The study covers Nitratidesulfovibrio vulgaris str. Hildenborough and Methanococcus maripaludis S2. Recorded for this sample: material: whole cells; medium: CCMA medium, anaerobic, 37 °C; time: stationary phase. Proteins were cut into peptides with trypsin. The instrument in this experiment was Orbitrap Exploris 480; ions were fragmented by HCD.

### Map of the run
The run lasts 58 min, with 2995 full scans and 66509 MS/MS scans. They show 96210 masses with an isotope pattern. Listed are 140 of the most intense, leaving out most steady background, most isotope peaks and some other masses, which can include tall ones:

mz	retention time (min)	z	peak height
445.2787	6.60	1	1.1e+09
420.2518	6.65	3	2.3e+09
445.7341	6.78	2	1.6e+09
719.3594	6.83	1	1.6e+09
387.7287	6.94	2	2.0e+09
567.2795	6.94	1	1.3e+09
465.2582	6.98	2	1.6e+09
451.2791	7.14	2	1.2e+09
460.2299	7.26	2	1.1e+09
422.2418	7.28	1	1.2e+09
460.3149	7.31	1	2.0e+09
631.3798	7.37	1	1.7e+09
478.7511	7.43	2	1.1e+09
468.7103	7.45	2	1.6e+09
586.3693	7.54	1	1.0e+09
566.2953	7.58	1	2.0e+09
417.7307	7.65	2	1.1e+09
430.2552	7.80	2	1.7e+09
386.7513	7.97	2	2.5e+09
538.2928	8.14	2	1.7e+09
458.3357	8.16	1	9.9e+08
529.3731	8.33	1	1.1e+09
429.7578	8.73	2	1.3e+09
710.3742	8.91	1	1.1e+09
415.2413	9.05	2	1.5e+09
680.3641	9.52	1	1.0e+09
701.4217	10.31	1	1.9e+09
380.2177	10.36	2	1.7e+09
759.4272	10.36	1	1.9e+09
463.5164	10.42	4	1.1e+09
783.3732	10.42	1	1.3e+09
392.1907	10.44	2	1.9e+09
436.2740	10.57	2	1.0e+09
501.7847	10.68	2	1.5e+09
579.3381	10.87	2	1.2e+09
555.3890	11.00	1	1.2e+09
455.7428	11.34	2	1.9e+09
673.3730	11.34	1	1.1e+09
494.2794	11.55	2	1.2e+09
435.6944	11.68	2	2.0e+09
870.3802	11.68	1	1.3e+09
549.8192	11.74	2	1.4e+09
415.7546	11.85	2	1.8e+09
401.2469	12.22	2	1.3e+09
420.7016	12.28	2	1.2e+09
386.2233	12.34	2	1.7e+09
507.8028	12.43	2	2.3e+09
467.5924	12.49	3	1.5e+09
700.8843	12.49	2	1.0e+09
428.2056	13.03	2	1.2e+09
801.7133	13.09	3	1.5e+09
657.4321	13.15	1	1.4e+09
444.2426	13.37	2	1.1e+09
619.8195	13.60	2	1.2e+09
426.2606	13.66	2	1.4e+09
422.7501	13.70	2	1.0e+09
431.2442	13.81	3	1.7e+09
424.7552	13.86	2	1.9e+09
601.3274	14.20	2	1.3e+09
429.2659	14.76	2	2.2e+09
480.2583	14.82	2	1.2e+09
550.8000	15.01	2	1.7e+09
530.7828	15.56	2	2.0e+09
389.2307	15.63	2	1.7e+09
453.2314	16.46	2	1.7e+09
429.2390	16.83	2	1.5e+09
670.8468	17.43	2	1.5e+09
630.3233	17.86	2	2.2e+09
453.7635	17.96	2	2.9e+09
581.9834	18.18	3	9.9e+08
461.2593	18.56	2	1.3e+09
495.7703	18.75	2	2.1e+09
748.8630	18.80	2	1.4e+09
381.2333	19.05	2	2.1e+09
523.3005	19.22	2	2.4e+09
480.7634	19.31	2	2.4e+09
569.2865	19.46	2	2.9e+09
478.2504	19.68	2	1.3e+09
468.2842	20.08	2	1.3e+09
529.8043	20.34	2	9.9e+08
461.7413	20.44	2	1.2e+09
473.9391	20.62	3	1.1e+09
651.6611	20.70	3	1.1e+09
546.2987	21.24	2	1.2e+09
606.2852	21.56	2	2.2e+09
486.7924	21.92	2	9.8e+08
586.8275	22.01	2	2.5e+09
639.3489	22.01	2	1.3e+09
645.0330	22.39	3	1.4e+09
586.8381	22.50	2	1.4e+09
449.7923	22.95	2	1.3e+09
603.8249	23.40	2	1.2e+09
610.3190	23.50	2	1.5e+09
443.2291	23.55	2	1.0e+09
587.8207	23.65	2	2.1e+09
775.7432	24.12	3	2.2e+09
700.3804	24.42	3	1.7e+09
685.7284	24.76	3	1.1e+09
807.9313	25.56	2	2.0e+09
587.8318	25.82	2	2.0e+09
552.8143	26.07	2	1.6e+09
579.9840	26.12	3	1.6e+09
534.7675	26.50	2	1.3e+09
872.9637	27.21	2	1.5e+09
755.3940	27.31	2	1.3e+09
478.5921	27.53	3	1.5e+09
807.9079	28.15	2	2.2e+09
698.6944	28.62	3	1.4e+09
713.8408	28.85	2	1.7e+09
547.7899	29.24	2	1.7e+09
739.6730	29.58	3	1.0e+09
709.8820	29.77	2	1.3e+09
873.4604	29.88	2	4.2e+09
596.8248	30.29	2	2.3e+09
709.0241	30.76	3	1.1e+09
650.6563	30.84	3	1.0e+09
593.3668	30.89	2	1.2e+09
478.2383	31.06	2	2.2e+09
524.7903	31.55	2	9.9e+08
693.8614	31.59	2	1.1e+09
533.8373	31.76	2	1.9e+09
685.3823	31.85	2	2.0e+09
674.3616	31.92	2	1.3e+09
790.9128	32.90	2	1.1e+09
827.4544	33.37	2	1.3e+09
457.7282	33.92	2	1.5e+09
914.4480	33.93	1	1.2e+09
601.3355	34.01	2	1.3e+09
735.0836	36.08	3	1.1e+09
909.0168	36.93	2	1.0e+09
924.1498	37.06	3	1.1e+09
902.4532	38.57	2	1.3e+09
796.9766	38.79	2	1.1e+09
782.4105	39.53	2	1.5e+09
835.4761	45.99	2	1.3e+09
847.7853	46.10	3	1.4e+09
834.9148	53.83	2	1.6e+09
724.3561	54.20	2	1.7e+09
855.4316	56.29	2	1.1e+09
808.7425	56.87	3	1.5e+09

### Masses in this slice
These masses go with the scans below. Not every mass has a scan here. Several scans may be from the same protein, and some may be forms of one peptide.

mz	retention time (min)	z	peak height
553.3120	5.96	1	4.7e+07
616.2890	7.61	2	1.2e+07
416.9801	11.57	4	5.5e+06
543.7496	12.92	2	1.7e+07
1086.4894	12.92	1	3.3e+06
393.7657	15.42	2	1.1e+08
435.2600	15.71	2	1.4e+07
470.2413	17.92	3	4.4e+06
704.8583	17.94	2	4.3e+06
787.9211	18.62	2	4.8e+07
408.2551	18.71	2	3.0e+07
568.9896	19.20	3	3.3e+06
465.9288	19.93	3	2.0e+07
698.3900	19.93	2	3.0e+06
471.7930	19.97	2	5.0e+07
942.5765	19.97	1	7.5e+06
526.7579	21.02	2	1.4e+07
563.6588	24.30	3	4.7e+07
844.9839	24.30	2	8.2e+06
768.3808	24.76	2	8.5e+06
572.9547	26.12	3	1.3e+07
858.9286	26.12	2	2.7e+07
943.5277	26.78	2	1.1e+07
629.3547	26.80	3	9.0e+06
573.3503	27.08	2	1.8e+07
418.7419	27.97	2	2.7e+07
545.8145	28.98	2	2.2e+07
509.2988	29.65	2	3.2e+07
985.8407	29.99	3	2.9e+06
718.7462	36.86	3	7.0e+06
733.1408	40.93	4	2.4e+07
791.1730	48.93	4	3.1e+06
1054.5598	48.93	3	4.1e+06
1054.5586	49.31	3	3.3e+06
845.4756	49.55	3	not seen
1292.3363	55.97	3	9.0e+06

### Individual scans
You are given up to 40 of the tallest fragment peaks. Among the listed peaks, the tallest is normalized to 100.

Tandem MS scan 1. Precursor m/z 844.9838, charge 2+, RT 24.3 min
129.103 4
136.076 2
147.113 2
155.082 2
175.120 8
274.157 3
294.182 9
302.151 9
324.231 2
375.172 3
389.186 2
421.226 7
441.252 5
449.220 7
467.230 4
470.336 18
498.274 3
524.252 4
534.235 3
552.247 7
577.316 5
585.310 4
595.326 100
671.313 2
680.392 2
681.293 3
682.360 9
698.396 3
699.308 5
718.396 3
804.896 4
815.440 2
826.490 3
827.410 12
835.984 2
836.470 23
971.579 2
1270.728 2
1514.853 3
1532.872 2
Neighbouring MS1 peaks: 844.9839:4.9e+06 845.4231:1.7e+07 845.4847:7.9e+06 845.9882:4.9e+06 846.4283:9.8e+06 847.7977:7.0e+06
Fragment ions:
- 175.120: y1
- 718.396: y6
- 1270.728: y11
- 1532.872: y13
- 971.579: b8
- 1514.853: b13
- 835.984: prec-H2O^2
- 836.470: prec-NH3^2
- 136.076: imm. Y
Top candidate: RVYPVKVEGMLIER
Match confidence: 90%
Source protein: AMP phosphorylase (MMP0327, Q6M0E4, Methanococcus maripaludis) (or a close relative)

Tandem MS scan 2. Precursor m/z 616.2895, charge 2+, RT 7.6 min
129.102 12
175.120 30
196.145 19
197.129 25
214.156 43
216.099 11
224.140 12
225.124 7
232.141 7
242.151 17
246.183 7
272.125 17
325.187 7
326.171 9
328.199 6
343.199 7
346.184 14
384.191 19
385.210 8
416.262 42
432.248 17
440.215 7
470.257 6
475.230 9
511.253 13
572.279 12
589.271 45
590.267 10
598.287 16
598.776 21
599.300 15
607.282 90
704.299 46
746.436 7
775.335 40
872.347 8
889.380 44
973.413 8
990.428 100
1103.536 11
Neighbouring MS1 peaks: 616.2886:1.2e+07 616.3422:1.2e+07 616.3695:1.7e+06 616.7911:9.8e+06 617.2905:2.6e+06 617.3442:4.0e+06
Fragment ions:
- 175.120: y1
- 232.141: y2
- 346.184: y3
- 475.230: y4
- 589.271: y5
- 704.299: y6
- 775.335: y7
- 889.380: y8
- 990.428: y9
- 242.151: b2
- 343.199: b3
- 872.347: y8-NH3
- 224.140: b2-H2O
- 225.124: b2-NH3
- 325.187: b3-H2O
- 326.171: b3-NH3
- 440.215: b4-NH3
- 511.253: b5-NH3
- 214.156: a2
- 607.282: prec-H2O^2
- 216.099: internal TN
Top candidate: QLTNADNENGR
Match confidence: 99%
Source protein: Menaquinone reductase, multiheme cytochrome c subunit (qrcA, P0DOV3, Nitratidesulfovibrio vulgaris)

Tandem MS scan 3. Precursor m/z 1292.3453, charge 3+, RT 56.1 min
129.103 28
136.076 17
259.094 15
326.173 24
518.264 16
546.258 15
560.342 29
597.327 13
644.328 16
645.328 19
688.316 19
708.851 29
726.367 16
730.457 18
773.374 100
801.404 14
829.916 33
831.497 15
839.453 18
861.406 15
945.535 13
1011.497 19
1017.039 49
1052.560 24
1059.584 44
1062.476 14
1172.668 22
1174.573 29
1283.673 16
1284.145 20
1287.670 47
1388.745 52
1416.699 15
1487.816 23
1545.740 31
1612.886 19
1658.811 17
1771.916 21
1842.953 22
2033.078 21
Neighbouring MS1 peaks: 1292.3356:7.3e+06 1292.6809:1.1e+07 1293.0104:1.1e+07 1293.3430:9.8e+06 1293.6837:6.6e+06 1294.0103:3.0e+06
Fragment ions:
- 560.342: y5
- 730.457: y7
- 831.497: y8
- 945.535: y9
- 1059.584: y10
- 1172.668: y11
- 1388.745: y13
- 1487.816: y14
- 2033.078: y19
- 1017.039: y19^2
- 1052.560: y20^2
- 597.327: b5
- 726.367: b6
- 839.453: b7
- 1011.497: b9
- 1174.573: b10
- 1287.670: b11
- 644.328: b11^2
- 1416.699: b12
- 708.851: b12^2
- 1545.740: b13
- 773.374: b13^2
- 1658.811: b14
- 829.916: b14^2
- 1771.916: b15
- 1842.953: b16
- 129.103: y1-H2O
- 259.094: internal EE
- 326.173: internal PID
- 546.258: internal PIDGY
- 645.328: internal PIDGYV
- 136.076: imm. Y
Top candidate: KPEEIELGDYIEEIIAPIDGYVTDINNTGITNVVK
Match confidence: 99%
Source protein: AMP phosphorylase (MMP0327, Q6M0E4, Methanococcus maripaludis)

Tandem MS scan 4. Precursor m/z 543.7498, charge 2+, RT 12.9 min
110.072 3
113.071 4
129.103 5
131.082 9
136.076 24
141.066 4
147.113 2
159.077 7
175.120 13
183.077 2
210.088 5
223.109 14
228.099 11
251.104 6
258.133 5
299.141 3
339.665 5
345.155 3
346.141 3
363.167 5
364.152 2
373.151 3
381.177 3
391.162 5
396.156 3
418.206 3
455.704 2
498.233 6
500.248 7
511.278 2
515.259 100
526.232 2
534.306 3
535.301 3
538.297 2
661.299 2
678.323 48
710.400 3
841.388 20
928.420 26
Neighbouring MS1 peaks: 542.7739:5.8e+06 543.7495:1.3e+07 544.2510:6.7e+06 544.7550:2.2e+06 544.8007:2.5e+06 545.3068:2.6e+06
Fragment ions:
- 175.120: y1
- 418.206: y3
- 515.259: y4
- 258.133: y4^2
- 678.323: y5
- 339.665: y5^2
- 841.388: y6
- 928.420: y7
- 159.077: b2
- 498.233: y4-NH3
- 661.299: y5-NH3
- 455.704: y7-H2O^2
- 141.066: b2-H2O
- 228.099: b3-H2O
- 391.162: b4-H2O
- 131.082: a2
- 223.109: internal SY-CO
- 251.104: internal SY
- 136.076: imm. Y
Top candidate: GTSYYPQDR
Match confidence: 99%
Source protein: AMP phosphorylase (MMP0327, Q6M0E4, Methanococcus maripaludis) (or a close relative)

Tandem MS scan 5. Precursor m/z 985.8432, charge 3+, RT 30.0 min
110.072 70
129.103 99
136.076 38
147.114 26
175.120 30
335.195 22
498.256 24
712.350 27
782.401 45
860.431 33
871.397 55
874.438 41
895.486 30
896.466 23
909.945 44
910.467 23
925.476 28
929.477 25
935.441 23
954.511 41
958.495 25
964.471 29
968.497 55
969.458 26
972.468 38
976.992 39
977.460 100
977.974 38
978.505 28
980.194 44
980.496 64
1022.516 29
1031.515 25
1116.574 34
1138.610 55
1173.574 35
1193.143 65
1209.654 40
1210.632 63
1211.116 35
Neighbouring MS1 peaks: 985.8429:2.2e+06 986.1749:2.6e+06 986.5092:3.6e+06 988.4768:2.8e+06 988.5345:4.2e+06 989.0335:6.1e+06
Fragment ions:
- 147.114: y1
- 335.195: y3
- 498.256: y4
- 782.401: y7
- 895.486: y8
- 1138.610: y11
- 1209.654: y12
- 129.103: y1-H2O
- 972.468: b18-H2O^2
- 110.072: imm. H
- 136.076: imm. Y
Top candidate: GTSYYPQDRVLIESHAGSVIGNIYSTK
Match confidence: 90%
Source protein: AMP phosphorylase (MMP0327, Q6M0E4, Methanococcus maripaludis) (or a close relative)

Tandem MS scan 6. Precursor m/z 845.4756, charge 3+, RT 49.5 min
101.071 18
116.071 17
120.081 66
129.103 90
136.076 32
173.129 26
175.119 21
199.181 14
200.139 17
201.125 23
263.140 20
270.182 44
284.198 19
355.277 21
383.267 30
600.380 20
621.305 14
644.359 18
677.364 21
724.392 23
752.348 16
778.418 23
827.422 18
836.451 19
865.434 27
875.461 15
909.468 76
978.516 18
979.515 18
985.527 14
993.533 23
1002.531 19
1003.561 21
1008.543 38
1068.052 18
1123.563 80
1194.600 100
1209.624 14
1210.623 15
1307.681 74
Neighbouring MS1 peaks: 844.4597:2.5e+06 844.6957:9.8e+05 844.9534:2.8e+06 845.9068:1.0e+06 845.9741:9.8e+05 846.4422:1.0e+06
Fragment ions: -
Top candidate: no confident match
Several fragments fit a peptide of similar m/z: VGLILADVGQAMFLSR, charge 2, m/z 845.48; its peaks: y1 175.119, b3 270.182, b4 383.267, y10 1123.563, y11 1194.600, y12 1307.681

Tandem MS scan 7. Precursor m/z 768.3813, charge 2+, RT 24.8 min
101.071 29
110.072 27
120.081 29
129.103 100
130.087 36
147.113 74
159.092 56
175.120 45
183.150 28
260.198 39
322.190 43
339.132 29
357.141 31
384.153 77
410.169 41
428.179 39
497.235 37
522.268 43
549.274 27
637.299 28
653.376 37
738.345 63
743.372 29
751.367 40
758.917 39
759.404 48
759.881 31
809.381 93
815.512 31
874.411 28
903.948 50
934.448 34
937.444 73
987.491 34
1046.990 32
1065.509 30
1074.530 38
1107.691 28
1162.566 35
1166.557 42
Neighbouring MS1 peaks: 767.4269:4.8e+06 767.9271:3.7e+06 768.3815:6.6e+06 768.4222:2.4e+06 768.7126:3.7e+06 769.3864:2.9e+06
Fragment ions:
- 147.113: y1
- 549.274: y4
- 743.372: b7
- 874.411: b8
- 987.491: b9
- 1074.530: b10
- 129.103: y1-H2O
- 130.087: y1-NH3
- 159.092: imm. W
Top candidate: RIAETGDMISWEK
Match confidence: 90%
Source protein: AMP phosphorylase (MMP0327, Q6M0E4, Methanococcus maripaludis) (or a close relative)

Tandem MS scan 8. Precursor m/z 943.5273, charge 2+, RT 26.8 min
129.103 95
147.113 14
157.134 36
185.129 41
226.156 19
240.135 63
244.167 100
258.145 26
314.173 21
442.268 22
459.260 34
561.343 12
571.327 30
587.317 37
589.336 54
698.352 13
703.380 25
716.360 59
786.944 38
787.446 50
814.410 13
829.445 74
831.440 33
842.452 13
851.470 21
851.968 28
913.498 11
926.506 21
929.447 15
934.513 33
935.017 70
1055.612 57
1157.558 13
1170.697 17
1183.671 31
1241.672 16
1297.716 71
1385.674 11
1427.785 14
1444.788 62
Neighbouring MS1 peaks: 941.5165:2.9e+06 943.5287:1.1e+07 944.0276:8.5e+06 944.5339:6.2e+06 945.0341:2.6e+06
Fragment ions:
- 147.113: y1
- 244.167: y2
- 459.260: y5
- 587.317: y6
- 716.360: y7
- 829.445: y8
- 1055.612: y10
- 1183.671: y11
- 1297.716: y12
- 1444.788: y13
- 786.944: y14^2
- 851.470: y15^2
- 185.129: b2
- 314.173: b3
- 442.268: b4
- 589.336: b5
- 703.380: b6
- 831.440: b7
- 1170.697: b10
- 1427.785: b12
- 129.103: y1-H2O
- 226.156: y2-H2O
- 698.352: y7-H2O
- 842.452: y15-H2O^2
- 571.327: b5-H2O
- 814.410: b7-NH3
- 926.506: b8-H2O
- 157.134: a2
- 561.343: a5
- 934.513: prec-H2O^2
- 935.017: prec-NH3^2
- 240.135: internal EK-H2O
- 258.145: internal EK
- 787.446: y14^2 13C
- 851.968: y15^2 13C
Top candidate: ALEKFNQIIIEQGGTPK
Match confidence: 99%
Source protein: AMP phosphorylase (MMP0327, Q6M0E4, Methanococcus maripaludis)

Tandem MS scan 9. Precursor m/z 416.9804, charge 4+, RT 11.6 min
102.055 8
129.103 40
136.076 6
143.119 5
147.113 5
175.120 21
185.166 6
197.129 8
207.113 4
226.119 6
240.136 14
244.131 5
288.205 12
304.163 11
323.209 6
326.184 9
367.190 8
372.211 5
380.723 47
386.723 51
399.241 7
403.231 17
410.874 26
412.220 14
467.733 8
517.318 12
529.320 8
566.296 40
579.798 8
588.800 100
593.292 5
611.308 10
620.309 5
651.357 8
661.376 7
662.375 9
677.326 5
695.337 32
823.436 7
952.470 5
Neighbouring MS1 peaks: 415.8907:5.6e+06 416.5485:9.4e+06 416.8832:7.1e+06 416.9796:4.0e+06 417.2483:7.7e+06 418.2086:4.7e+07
Fragment ions:
- 175.120: y1
- 288.205: y2
- 651.357: y5
- 326.184: y5^2
- 129.103: b2^2
- 102.055: imm. E
Top candidate: KKMDGQVLNPHEIR
Match confidence: 90%
Source protein: AMP phosphorylase (MMP0327, Q6M0E4, Methanococcus maripaludis) (or a close relative)

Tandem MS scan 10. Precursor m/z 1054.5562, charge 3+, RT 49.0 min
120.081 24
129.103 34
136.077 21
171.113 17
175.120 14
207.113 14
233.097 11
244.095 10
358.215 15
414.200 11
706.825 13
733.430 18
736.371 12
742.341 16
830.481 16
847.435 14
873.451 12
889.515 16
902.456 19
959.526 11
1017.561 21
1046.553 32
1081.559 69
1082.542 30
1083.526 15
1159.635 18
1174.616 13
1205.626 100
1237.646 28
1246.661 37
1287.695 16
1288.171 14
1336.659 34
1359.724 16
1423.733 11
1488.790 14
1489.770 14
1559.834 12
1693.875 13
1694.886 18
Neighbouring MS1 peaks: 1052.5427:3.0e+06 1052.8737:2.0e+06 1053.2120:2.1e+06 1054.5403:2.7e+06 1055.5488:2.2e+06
Fragment ions:
- 175.120: y1
- 830.481: y7
- 959.526: y8
- 1046.553: y9
- 1159.635: y10
- 1246.661: y11
- 1359.724: y12
- 1488.790: y13
- 1559.834: y14
- 1287.695: y24^2
- 233.097: b2
- 873.451: b8
- 1174.616: b11
- 736.371: b14-H2O^2
Top candidate: TMVQKGEVGMLVSELAEISISEGEEVKLR
Match confidence: 90%
Source protein: AMP phosphorylase (MMP0327, Q6M0E4, Methanococcus maripaludis)

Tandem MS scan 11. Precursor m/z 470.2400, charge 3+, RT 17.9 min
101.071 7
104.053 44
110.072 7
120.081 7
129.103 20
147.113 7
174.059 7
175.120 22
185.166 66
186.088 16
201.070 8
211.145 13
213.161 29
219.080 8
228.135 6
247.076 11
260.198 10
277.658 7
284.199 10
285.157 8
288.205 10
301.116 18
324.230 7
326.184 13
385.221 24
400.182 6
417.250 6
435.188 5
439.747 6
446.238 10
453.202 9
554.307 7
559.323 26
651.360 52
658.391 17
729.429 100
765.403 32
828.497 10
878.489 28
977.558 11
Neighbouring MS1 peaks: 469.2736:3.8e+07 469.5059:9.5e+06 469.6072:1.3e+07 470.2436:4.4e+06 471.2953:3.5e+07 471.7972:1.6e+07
Compared with scan 9, the neutral mass is about 256.19 Da lighter. The peaks in common include scan 9's y1, y2, y5 and y5^2.
Fragment ions:
- 175.120: y1
- 288.205: y2
- 417.250: y3
- 554.307: y4
- 277.658: y4^2
- 651.360: y5
- 326.184: y5^2
- 765.403: y6
- 878.489: y7
- 439.747: y7^2
- 977.558: y8
- 247.076: b2
- 219.080: a2
- 285.157: internal GQV
- 301.116: internal DGQ
- 400.182: internal DGQV
- 101.071: imm. Q
- 104.053: imm. M
- 110.072: imm. H
Top candidate: MDGQVLNPHEIR
Match confidence: 99%
Source protein: AMP phosphorylase (MMP0327, Q6M0E4, Methanococcus maripaludis) (or a close relative)

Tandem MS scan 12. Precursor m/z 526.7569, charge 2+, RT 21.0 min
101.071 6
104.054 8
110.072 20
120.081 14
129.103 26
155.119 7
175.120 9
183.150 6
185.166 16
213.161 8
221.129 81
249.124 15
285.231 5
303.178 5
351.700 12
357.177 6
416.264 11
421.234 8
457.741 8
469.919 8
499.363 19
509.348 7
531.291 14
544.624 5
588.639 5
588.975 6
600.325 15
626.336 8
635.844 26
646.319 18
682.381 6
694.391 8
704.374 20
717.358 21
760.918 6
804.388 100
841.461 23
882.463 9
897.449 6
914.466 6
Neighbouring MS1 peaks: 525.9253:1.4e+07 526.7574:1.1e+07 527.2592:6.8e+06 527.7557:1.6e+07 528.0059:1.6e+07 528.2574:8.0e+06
Fragment ions:
- 175.120: y1
- 303.178: y3
- 416.264: y4
- 531.291: y5
- 646.319: y6
- 717.358: y7
- 804.388: y8
- 249.124: b2
- 221.129: a2
- 357.177: internal DLAG
- 120.081: imm. F
Top candidate: TFSADDLAGR
Match confidence: 99%
Source protein: precorrin-2 dehydrogenase (DVU_1463, Q72C21, Nitratidesulfovibrio vulgaris)

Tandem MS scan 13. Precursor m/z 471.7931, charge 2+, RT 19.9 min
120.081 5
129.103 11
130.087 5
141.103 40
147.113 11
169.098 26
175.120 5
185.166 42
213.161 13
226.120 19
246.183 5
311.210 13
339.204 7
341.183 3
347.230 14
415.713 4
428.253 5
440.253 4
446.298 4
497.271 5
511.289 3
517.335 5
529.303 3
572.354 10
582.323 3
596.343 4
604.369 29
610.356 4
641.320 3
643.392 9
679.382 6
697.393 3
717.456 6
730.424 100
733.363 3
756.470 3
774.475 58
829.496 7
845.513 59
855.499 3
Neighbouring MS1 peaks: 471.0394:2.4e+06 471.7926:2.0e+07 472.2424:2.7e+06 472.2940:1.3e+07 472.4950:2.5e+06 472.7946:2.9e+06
Fragment ions:
- 175.120: y1
- 572.354: y5
- 643.392: y6
- 730.424: y7
- 829.496: y8
- 213.161: b2
- 185.166: a2
Top candidate: LVSAVNLAR
Match confidence: 99%
Source protein: AMP phosphorylase (MMP0327, Q6M0E4, Methanococcus maripaludis)

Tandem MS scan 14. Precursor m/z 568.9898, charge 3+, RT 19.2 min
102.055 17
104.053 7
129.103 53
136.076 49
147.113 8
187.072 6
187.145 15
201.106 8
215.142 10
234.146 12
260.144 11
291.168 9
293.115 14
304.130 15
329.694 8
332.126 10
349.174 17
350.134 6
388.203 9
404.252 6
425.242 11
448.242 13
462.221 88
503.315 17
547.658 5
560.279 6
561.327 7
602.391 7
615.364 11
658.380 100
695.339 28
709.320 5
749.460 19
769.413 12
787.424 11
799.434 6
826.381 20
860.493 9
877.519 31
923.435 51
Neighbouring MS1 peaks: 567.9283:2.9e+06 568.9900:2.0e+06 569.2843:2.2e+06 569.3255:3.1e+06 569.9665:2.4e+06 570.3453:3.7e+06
Fragment ions:
- 615.364: b5
- 799.434: y7-CH4SO
- 547.658: prec-CH4SO^3
- 102.055: imm. E
- 104.053: imm. M
- 136.076: imm. Y
Top candidate: RVYPVKVEGM[+15.9949]LIER
Match confidence: 55%
Other candidates: LNLVNDIVKQEFGSK at M+1 (15%); something unlisted (30%)
Source protein: AMP phosphorylase (MMP0327, Q6M0E4, Methanococcus maripaludis) (or a close relative), if the peptide is right
Further peaks fit a co-eluting peptide: MKQFVVISGK, charge 2, m/z 568.83; its peaks: y1 147.113, b2 260.144, y3 291.168, b3 388.203, y4 404.252, y5 503.315, y6 602.391, y7 749.460, y8 877.519

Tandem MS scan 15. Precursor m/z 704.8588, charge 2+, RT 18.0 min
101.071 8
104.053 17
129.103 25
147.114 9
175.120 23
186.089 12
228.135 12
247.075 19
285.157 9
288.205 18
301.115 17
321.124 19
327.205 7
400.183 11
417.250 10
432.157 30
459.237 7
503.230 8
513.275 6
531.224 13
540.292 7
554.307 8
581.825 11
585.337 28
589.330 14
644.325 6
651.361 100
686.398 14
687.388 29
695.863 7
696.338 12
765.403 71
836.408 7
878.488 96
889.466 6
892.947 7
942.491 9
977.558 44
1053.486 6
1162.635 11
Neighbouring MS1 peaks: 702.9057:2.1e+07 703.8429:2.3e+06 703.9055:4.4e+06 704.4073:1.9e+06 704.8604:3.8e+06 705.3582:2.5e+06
The same neutral mass as scan 11, in a different charge state and at about the same time. The peaks in common include scan 11's y1, y2, y3, y4, y5, y6, y7 and y8.
Fragment ions:
- 175.120: y1
- 288.205: y2
- 417.250: y3
- 554.307: y4
- 651.361: y5
- 765.403: y6
- 878.488: y7
- 977.558: y8
- 1162.635: y10
- 581.825: y10^2
- 247.075: b2
- 432.157: b4
- 531.224: b5
- 503.230: a5
- 696.338: prec-NH3^2
- 186.089: internal GQ
- 228.135: internal QV
- 285.157: internal GQV
- 301.115: internal DGQ
- 327.205: internal VLN
- 400.183: internal DGQV
- 101.071: imm. Q
- 104.053: imm. M
Top candidate: MDGQVLNPHEIR
Match confidence: 99%
Source protein: AMP phosphorylase (MMP0327, Q6M0E4, Methanococcus maripaludis) (or a close relative)

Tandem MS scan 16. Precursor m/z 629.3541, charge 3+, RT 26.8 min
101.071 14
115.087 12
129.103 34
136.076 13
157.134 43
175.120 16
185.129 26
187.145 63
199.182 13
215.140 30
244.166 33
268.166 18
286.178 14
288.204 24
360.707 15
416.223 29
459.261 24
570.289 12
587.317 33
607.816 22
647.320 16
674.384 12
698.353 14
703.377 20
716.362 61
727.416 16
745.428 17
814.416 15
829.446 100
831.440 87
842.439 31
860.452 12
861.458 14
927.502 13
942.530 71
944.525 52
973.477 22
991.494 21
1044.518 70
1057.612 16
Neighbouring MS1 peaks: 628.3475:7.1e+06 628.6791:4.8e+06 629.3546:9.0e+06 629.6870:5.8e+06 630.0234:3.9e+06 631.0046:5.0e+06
Same neutral mass as scan 8, in a different charge state and at about the same time. Shared peaks include scan 8's b2, b6, b7, y2, y5, y6, y7 and y8.
Fragment ions:
- 244.166: y2
- 459.261: y5
- 587.317: y6
- 716.362: y7
- 829.446: y8
- 942.530: y9
- 185.129: b2
- 703.377: b6
- 831.440: b7
- 416.223: b7^2
- 944.525: b8
- 1057.612: b9
- 129.103: y1-H2O
- 570.289: y6-NH3
- 698.353: y7-H2O
- 814.416: b7-NH3
- 927.502: b8-NH3
- 157.134: a2
- 286.178: a3
- 101.071: imm. Q
Top candidate: ALEKFNQIIIEQGGTPK
Match confidence: 99%
Source protein: AMP phosphorylase (MMP0327, Q6M0E4, Methanococcus maripaludis)

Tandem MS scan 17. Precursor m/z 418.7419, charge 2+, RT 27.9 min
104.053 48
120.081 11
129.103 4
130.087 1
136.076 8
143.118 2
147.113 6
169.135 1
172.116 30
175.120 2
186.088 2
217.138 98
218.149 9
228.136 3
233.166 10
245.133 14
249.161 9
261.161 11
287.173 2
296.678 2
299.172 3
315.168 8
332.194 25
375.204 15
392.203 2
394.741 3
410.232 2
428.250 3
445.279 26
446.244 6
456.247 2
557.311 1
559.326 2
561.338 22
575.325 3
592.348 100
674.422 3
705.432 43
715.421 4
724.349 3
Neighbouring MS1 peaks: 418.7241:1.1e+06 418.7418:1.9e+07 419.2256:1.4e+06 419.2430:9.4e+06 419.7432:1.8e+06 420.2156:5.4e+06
Fragment ions:
- 147.113: y1
- 218.149: y2
- 332.194: y3
- 445.279: y4
- 592.348: y5
- 296.678: y5^2
- 705.432: y6
- 245.133: b2
- 392.203: b3
- 129.103: y1-H2O
- 130.087: y1-NH3
- 315.168: y3-NH3
- 428.250: y4-NH3
- 575.325: y5-NH3
- 217.138: a2
- 186.088: internal NA
- 228.136: internal LN
- 233.166: internal LF-CO
- 261.161: internal LF
- 299.172: internal LNA
- 375.204: internal FLN
- 446.244: internal FLNA
- 104.053: imm. M
- 120.081: imm. F
Top candidate: MLFLNAK
Match confidence: 99%
Source protein: AMP phosphorylase (MMP0327, Q6M0E4, Methanococcus maripaludis) (or a close relative)

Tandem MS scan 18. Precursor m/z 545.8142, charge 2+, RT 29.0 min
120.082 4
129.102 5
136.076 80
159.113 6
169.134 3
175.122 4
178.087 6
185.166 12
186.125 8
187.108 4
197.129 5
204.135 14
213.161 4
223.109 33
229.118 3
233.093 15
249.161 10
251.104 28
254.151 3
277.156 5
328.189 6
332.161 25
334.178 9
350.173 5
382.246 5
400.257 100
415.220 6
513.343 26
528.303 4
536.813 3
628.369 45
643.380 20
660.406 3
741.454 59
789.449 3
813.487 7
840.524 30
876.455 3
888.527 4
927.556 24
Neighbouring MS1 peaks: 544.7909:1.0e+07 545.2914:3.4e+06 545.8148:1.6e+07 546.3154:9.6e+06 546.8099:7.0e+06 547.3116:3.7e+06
Fragment ions:
- 204.135: y2
- 400.257: y4
- 513.343: y5
- 628.369: y6
- 741.454: y7
- 840.524: y8
- 927.556: y9
- 251.104: b2
- 350.173: b3
- 129.102: y1-H2O
- 186.125: y2-H2O
- 187.108: y2-NH3
- 382.246: y4-H2O
- 233.093: b2-H2O
- 332.161: b3-H2O
- 223.109: a2
- 536.813: prec-H2O^2
- 169.134: internal PV-CO
- 185.166: internal VI-CO
- 197.129: internal PV
- 213.161: internal VI
- 229.118: internal ID
- 254.151: internal PVG
- 328.189: internal VID
- 415.220: internal SVID
- 136.076: imm. Y
Top candidate: YSVIDIPVGK
Match confidence: 99%
Source protein: AMP phosphorylase (MMP0327, Q6M0E4, Methanococcus maripaludis)

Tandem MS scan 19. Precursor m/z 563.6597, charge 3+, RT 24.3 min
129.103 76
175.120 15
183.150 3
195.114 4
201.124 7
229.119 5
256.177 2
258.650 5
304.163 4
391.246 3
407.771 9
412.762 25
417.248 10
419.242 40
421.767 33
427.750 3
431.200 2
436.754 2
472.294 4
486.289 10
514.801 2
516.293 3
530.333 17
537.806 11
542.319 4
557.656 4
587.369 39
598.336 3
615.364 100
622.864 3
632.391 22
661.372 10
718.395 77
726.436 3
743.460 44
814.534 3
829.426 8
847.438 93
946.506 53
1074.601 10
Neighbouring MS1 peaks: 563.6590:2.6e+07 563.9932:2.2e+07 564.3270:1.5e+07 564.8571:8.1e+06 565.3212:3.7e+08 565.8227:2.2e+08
Fragment ions:
- 175.120: y1
- 304.163: y2
- 417.248: y3
- 530.333: y4
- 661.372: y5
- 718.395: y6
- 847.438: y7
- 946.506: y8
- 1074.601: y9
- 537.806: y9^2
- 256.177: b2
- 419.242: b3
- 516.293: b4
- 258.650: b4^2
- 615.364: b5
- 743.460: b6
- 421.767: b7^2
- 486.289: b8^2
- 514.801: b9^2
- 829.426: y7-H2O
- 598.336: b5-NH3
- 726.436: b6-NH3
- 412.762: b7-H2O^2
- 391.246: a3
- 587.369: a5
- 557.656: prec-H2O^3
- 201.124: internal VE-CO
- 229.119: internal VE
- 431.200: internal EGML
Top candidate: RVYPVKVEGMLIER
Match confidence: 99%
Source protein: AMP phosphorylase (MMP0327, Q6M0E4, Methanococcus maripaludis) (or a close relative)

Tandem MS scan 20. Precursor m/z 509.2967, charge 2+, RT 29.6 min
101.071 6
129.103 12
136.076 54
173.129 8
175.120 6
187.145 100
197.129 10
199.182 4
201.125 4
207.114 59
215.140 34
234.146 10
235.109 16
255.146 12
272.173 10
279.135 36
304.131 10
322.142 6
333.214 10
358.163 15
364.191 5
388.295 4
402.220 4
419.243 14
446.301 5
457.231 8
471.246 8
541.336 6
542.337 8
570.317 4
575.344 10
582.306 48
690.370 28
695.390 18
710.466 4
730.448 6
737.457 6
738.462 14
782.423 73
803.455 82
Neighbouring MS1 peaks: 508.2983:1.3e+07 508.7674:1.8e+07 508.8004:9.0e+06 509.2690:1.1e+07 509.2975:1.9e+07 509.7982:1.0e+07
Fragment ions:
- 234.146: y2
- 333.214: y3
- 446.301: y4
- 575.344: y5
- 690.370: y6
- 803.455: y7
- 215.140: b2
- 129.103: y1-H2O
- 197.129: b2-H2O
- 187.145: a2
- 358.163: internal IDE
- 457.231: internal DEIV
- 471.246: internal IIDE
Top candidate: TIIDEIVSK
Match confidence: 99%
Source protein: AMP phosphorylase (MMP0327, Q6M0E4, Methanococcus maripaludis) (or a close relative)
Further peaks fit a co-eluting peptide: AYSLYFPR, charge 2, m/z 508.77; its peaks: y1 175.120, b2 235.109, y2 272.173, b3 322.142, y3 419.243, y4 582.306, y5 695.390, y6 782.423

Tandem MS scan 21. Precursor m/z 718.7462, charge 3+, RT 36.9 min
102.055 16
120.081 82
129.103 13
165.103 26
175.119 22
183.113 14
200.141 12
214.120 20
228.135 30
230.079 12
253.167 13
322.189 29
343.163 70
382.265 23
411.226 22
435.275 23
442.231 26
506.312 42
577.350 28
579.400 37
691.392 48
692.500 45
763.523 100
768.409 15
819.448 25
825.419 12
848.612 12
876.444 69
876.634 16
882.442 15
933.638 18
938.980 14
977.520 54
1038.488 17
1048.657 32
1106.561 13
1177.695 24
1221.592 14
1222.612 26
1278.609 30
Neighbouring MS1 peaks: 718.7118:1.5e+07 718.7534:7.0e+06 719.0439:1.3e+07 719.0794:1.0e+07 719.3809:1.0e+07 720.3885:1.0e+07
Fragment ions:
- 175.119: y1
- 322.189: y2
- 435.275: y3
- 506.312: y4
- 577.350: y5
- 691.392: y6
- 819.448: y7
- 977.520: y9
- 1106.561: y10
- 1221.592: y11
- 1278.609: y12
- 579.400: b5
- 763.523: b7
- 382.265: b7^2
- 933.638: b9
- 1048.657: b10
- 1177.695: b11
- 253.167: b2-NH3
- 102.055: imm. E
- 120.081: imm. F
Top candidate: LRPLVLALGDETGQNAALFR
Match confidence: 99%
Source protein: precorrin-2 dehydrogenase (DVU_1463, Q72C21, Nitratidesulfovibrio vulgaris)

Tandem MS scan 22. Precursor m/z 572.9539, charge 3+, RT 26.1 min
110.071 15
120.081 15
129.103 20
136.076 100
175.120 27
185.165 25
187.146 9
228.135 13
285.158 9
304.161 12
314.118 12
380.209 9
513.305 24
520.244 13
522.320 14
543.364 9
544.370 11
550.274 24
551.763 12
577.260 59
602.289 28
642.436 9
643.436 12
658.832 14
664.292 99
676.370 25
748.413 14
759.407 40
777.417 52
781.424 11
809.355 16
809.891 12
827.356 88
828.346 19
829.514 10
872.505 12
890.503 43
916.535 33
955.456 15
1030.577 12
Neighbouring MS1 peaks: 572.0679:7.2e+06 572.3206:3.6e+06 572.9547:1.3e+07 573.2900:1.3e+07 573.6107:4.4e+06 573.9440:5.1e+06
Fragment ions:
- 175.120: y1
- 304.161: y2
- 577.260: y5
- 664.292: y6
- 827.356: y7
- 513.305: b5
- 676.370: b6
- 777.417: b7
- 890.503: b8
- 759.407: b7-H2O
- 380.209: b7-H2O^2
- 136.076: imm. Y
Top candidate: KGDVLYTIYSGSEER
Match confidence: 99%
Source protein: AMP phosphorylase (MMP0327, Q6M0E4, Methanococcus maripaludis)

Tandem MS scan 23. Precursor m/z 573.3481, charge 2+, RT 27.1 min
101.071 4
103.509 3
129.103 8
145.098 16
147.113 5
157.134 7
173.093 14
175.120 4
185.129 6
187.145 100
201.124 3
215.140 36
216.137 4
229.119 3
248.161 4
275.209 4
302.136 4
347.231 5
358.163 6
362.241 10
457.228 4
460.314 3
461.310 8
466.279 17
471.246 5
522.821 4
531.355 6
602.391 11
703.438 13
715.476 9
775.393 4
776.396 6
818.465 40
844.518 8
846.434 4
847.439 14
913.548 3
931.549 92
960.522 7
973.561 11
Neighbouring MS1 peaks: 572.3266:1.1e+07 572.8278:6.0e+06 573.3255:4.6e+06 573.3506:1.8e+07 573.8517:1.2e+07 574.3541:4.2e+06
Against scan 20, the neutral mass is about 128.10 Da heavier. Recurring here: scan 20's b2. Shifted by that mass: scan 20's y2 to 362.241 (y3 here), y3 to 461.310 (y4 here), y5 to 703.438 (y6 here), y6 to 818.465 (y7 here), y7 to 931.549 (y8 here).
Fragment ions:
- 147.113: y1
- 275.209: y2
- 362.241: y3
- 461.310: y4
- 703.438: y6
- 818.465: y7
- 931.549: y8
- 466.279: y8^2
- 522.821: y9^2
- 215.140: b2
- 129.103: y1-H2O
- 187.145: a2
- 201.124: internal ID-CO
- 216.137: internal SK
- 229.119: internal ID
- 358.163: internal IDE
- 457.228: internal DEIV
- 471.246: internal IIDE
Top candidate: TIIDEIVSKK
Match confidence: 99%
Source protein: AMP phosphorylase (MMP0327, Q6M0E4, Methanococcus maripaludis) (or a close relative)
Further peaks fit a co-eluting peptide: TAEELAAIVTK, charge 2, m/z 573.33; its peaks: b2 173.093, y2 248.161, b3 302.136, y3 347.231, y4 460.314, y5 531.355, y6 602.391, y7 715.476, y8 844.518, y9 973.561

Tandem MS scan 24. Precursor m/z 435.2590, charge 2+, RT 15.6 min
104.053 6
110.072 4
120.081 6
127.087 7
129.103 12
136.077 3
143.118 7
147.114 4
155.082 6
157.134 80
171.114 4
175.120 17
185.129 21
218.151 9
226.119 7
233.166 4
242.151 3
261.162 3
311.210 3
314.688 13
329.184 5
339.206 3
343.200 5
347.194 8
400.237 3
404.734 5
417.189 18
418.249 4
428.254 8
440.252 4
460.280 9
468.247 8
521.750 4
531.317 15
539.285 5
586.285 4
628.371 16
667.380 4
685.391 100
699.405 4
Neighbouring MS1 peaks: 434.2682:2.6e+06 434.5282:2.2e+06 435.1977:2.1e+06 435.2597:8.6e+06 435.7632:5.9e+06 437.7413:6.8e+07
Fragment ions:
- 147.114: y1
- 218.151: y2
- 347.194: y3
- 460.280: y4
- 531.317: y5
- 628.371: y6
- 314.688: y6^2
- 685.391: y7
- 343.200: y7^2
- 185.129: b2
- 242.151: b3
- 339.206: b4
- 129.103: y1-H2O
- 329.184: y3-H2O
- 667.380: y7-H2O
- 157.134: a2
- 311.210: a4
- 127.087: internal GP-CO
- 143.118: internal IG-CO
- 155.082: internal GP
- 171.114: internal IG
- 226.119: internal GPA
Top candidate: AIGPALEAK
Match confidence: 99%
Source protein: AMP phosphorylase (MMP0327, Q6M0E4, Methanococcus maripaludis) (or a close relative)

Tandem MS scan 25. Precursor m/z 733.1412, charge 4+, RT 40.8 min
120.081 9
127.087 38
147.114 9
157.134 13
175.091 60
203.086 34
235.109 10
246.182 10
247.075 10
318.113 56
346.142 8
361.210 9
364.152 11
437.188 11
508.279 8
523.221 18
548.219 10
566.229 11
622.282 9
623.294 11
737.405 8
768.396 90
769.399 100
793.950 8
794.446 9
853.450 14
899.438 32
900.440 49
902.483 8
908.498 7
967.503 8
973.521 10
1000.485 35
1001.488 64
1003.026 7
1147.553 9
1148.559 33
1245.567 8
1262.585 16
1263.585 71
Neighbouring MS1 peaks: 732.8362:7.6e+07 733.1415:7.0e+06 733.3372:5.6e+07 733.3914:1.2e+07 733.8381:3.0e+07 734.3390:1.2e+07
Fragment ions:
- 737.405: y12^2
- 793.950: y13^2
- 973.521: y16^2
- 157.134: a2
- 794.446: y13^2 13C
Top candidate: AITSPAGTADVMEVLTNVELKEDEIKR
Match confidence: 60%
Other candidates: something unlisted (40%)
Source protein: AMP phosphorylase (MMP0327, Q6M0E4, Methanococcus maripaludis), if the peptide is right
Further peaks fit a co-eluting peptide: AMDFTMPYFDVK, charge 2, m/z 732.84; its peaks: y1 147.114, b2 203.086, y2 246.182, b3 318.113, y3 361.210, y4 508.279, b5 566.229, y6 768.396, y7 899.438, y8 1000.485, y9 1147.553

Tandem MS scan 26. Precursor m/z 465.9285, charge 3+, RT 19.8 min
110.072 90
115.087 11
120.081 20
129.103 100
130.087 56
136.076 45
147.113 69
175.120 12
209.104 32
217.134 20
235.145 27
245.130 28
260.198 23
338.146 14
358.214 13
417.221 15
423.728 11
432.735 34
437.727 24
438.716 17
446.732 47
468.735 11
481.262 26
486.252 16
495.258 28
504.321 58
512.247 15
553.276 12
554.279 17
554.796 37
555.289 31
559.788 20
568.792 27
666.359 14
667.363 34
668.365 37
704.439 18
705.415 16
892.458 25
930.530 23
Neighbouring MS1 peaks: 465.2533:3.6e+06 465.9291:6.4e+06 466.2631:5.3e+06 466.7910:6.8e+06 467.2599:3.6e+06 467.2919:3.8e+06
Fragment ions:
- 147.113: y1
- 260.198: y2
- 504.321: y4
- 704.439: y6
- 930.530: y8
- 209.104: b2
- 338.146: b3
- 892.458: b8
- 446.732: b8^2
- 495.258: b9^2
- 568.792: b10^2
- 129.103: y1-H2O
- 130.087: y1-NH3
- 437.727: b8-H2O^2
- 486.252: b9-H2O^2
- 559.788: b10-H2O^2
- 217.134: internal PF-CO
- 245.130: internal PF
- 358.214: internal IPF
- 110.072: imm. H
- 120.081: imm. F
Top candidate: HAEKPESIPFIK
Match confidence: 99%
Source protein: AMP phosphorylase (MMP0327, Q6M0E4, Methanococcus maripaludis) (or a close relative)

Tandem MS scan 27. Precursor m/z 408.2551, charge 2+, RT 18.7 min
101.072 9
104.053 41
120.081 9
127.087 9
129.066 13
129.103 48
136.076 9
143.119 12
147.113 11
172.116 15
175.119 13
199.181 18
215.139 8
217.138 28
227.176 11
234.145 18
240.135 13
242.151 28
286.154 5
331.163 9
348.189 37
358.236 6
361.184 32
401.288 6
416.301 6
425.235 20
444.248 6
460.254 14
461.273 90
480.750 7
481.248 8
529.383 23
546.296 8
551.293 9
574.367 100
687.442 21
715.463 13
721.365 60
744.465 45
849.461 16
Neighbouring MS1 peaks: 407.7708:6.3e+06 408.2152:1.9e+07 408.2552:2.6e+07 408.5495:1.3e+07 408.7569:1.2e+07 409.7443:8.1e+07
Fragment ions:
- 147.113: y1
- 234.145: y2
- 348.189: y3
- 461.273: y4
- 687.442: y6
- 744.465: y7
- 129.066: b2
- 242.151: b3
- 129.103: y1-H2O
- 331.163: y3-NH3
- 444.248: y4-NH3
- 101.072: a2
- 199.181: internal LL-CO
- 227.176: internal LL
Top candidate: AGLLLNSK
Match confidence: 50%
Other candidates: AGILLNSK (50%)
Source protein: AMP phosphorylase (MMP0327, Q6M0E4, Methanococcus maripaludis) (or a close relative)
Further peaks fit a co-eluting peptide: MLEKFNVGER, charge 3, m/z 408.22; its peaks: y1 175.119, y3 361.184, y4 460.254, y6 721.365, y7 849.461

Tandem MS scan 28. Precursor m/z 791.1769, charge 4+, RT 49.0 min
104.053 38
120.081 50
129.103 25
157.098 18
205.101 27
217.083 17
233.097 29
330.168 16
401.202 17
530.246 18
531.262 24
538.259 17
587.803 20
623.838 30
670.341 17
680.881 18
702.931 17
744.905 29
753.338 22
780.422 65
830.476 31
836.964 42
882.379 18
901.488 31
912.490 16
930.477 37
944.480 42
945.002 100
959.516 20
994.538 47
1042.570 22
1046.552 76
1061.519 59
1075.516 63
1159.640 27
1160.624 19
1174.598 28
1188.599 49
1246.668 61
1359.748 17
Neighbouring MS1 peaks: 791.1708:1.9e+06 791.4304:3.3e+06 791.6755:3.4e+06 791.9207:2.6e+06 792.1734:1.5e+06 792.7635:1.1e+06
Same neutral mass as scan 10, in a different charge state and at about the same time. The peaks in common include scan 10's b2, b11, y7, y8, y9, y10, y11 and y12.
Fragment ions:
- 830.476: y7
- 959.516: y8
- 1046.552: y9
- 1159.640: y10
- 1246.668: y11
- 623.838: y11^2
- 1359.748: y12
- 744.905: y13^2
- 780.422: y14^2
- 836.964: y15^2
- 901.488: y16^2
- 945.002: y17^2
- 994.538: y18^2
- 233.097: b2
- 930.477: b9
- 1061.519: b10
- 531.262: b10^2
- 1174.598: b11
- 587.803: b11^2
- 1042.570: y19-NH3^2
- 205.101: a2
- 129.103: internal VG-CO
- 157.098: internal VG
- 217.083: internal SE
- 330.168: internal SEL
- 401.202: internal SELA
- 104.053: imm. M
Top candidate: TMVQKGEVGMLVSELAEISISEGEEVKLR
Match confidence: 90%
Source protein: AMP phosphorylase (MMP0327, Q6M0E4, Methanococcus maripaludis)

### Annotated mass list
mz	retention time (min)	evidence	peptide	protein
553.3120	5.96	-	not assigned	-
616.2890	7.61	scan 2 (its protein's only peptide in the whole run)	QLTNADNENGR	qrcA (rests on one peptide)
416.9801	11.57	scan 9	KKMDGQVLNPHEIR	MMP0327 (or a close relative)
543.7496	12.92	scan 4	GTSYYPQDR	MMP0327 (or a close relative)
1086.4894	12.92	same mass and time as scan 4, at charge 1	GTSYYPQDR	MMP0327 (or a close relative)
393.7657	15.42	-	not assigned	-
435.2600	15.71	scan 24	AIGPALEAK	MMP0327 (or a close relative)
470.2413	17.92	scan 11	MDGQVLNPHEIR	MMP0327 (or a close relative)
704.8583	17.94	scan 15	MDGQVLNPHEIR	MMP0327 (or a close relative)
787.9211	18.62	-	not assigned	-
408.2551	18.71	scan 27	AGLLLNSK (I or L uncertain)	MMP0327 (or a close relative)
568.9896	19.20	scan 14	RVYPVKVEGM[+15.9949]LIER (uncertain)	MMP0327 (or a close relative), if the peptide is right
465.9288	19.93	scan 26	HAEKPESIPFIK	MMP0327 (or a close relative)
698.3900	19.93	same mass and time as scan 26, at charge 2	HAEKPESIPFIK	MMP0327 (or a close relative)
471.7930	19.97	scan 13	LVSAVNLAR	MMP0327
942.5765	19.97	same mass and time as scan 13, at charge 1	LVSAVNLAR	MMP0327
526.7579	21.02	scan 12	TFSADDLAGR	precorrin-2 dehydrogenase (Q72C21)
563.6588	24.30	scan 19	RVYPVKVEGMLIER	MMP0327 (or a close relative)
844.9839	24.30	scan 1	RVYPVKVEGMLIER	MMP0327 (or a close relative)
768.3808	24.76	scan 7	RIAETGDMISWEK	MMP0327 (or a close relative)
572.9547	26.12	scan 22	KGDVLYTIYSGSEER	MMP0327
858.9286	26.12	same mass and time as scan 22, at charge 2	KGDVLYTIYSGSEER	MMP0327
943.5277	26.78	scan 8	ALEKFNQIIIEQGGTPK	MMP0327
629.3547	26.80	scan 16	ALEKFNQIIIEQGGTPK	MMP0327
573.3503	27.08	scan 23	TIIDEIVSKK	MMP0327 (or a close relative)
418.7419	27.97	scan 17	MLFLNAK	MMP0327 (or a close relative)
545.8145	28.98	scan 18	YSVIDIPVGK	MMP0327
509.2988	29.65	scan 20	TIIDEIVSK	MMP0327 (or a close relative)
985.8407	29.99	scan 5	GTSYYPQDRVLIESHAGSVIGNIYSTK	MMP0327 (or a close relative)
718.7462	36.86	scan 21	LRPLVLALGDETGQNAALFR	precorrin-2 dehydrogenase (Q72C21)
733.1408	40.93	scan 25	AITSPAGTADVMEVLTNVELKEDEIKR (uncertain)	MMP0327, if the peptide is right
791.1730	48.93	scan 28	TMVQKGEVGMLVSELAEISISEGEEVKLR	MMP0327
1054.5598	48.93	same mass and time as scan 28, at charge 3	TMVQKGEVGMLVSELAEISISEGEEVKLR	MMP0327
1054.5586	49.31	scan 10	TMVQKGEVGMLVSELAEISISEGEEVKLR	MMP0327
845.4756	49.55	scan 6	not assigned	-
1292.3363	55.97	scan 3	KPEEIELGDYIEEIIAPIDGYVTDINNTGITNVVK	MMP0327

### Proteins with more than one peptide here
- Scans 1, 3, 4, 5, 7, 8, 9, 10, 11, 13, 15, 16, 17, 18, 19, 20, 22, 23, 24, 26, 27 and 28: 18 peptides of AMP phosphorylase (MMP0327, Q6M0E4, Methanococcus maripaludis). These scans cover residues 1-7, 27-118, 147-159, 278-287, 329-337, 389-440, 450-457 and 464-501 of its 505 residues. 12 of the peptides could also come from a close relative. Scans 14 and 25 may belong here too.
- Scans 12 and 21: 2 peptides of precorrin-2 dehydrogenase (DVU_1463, Q72C21, Nitratidesulfovibrio vulgaris). These scans cover residues 66-75 and 163-182 of its 225 residues.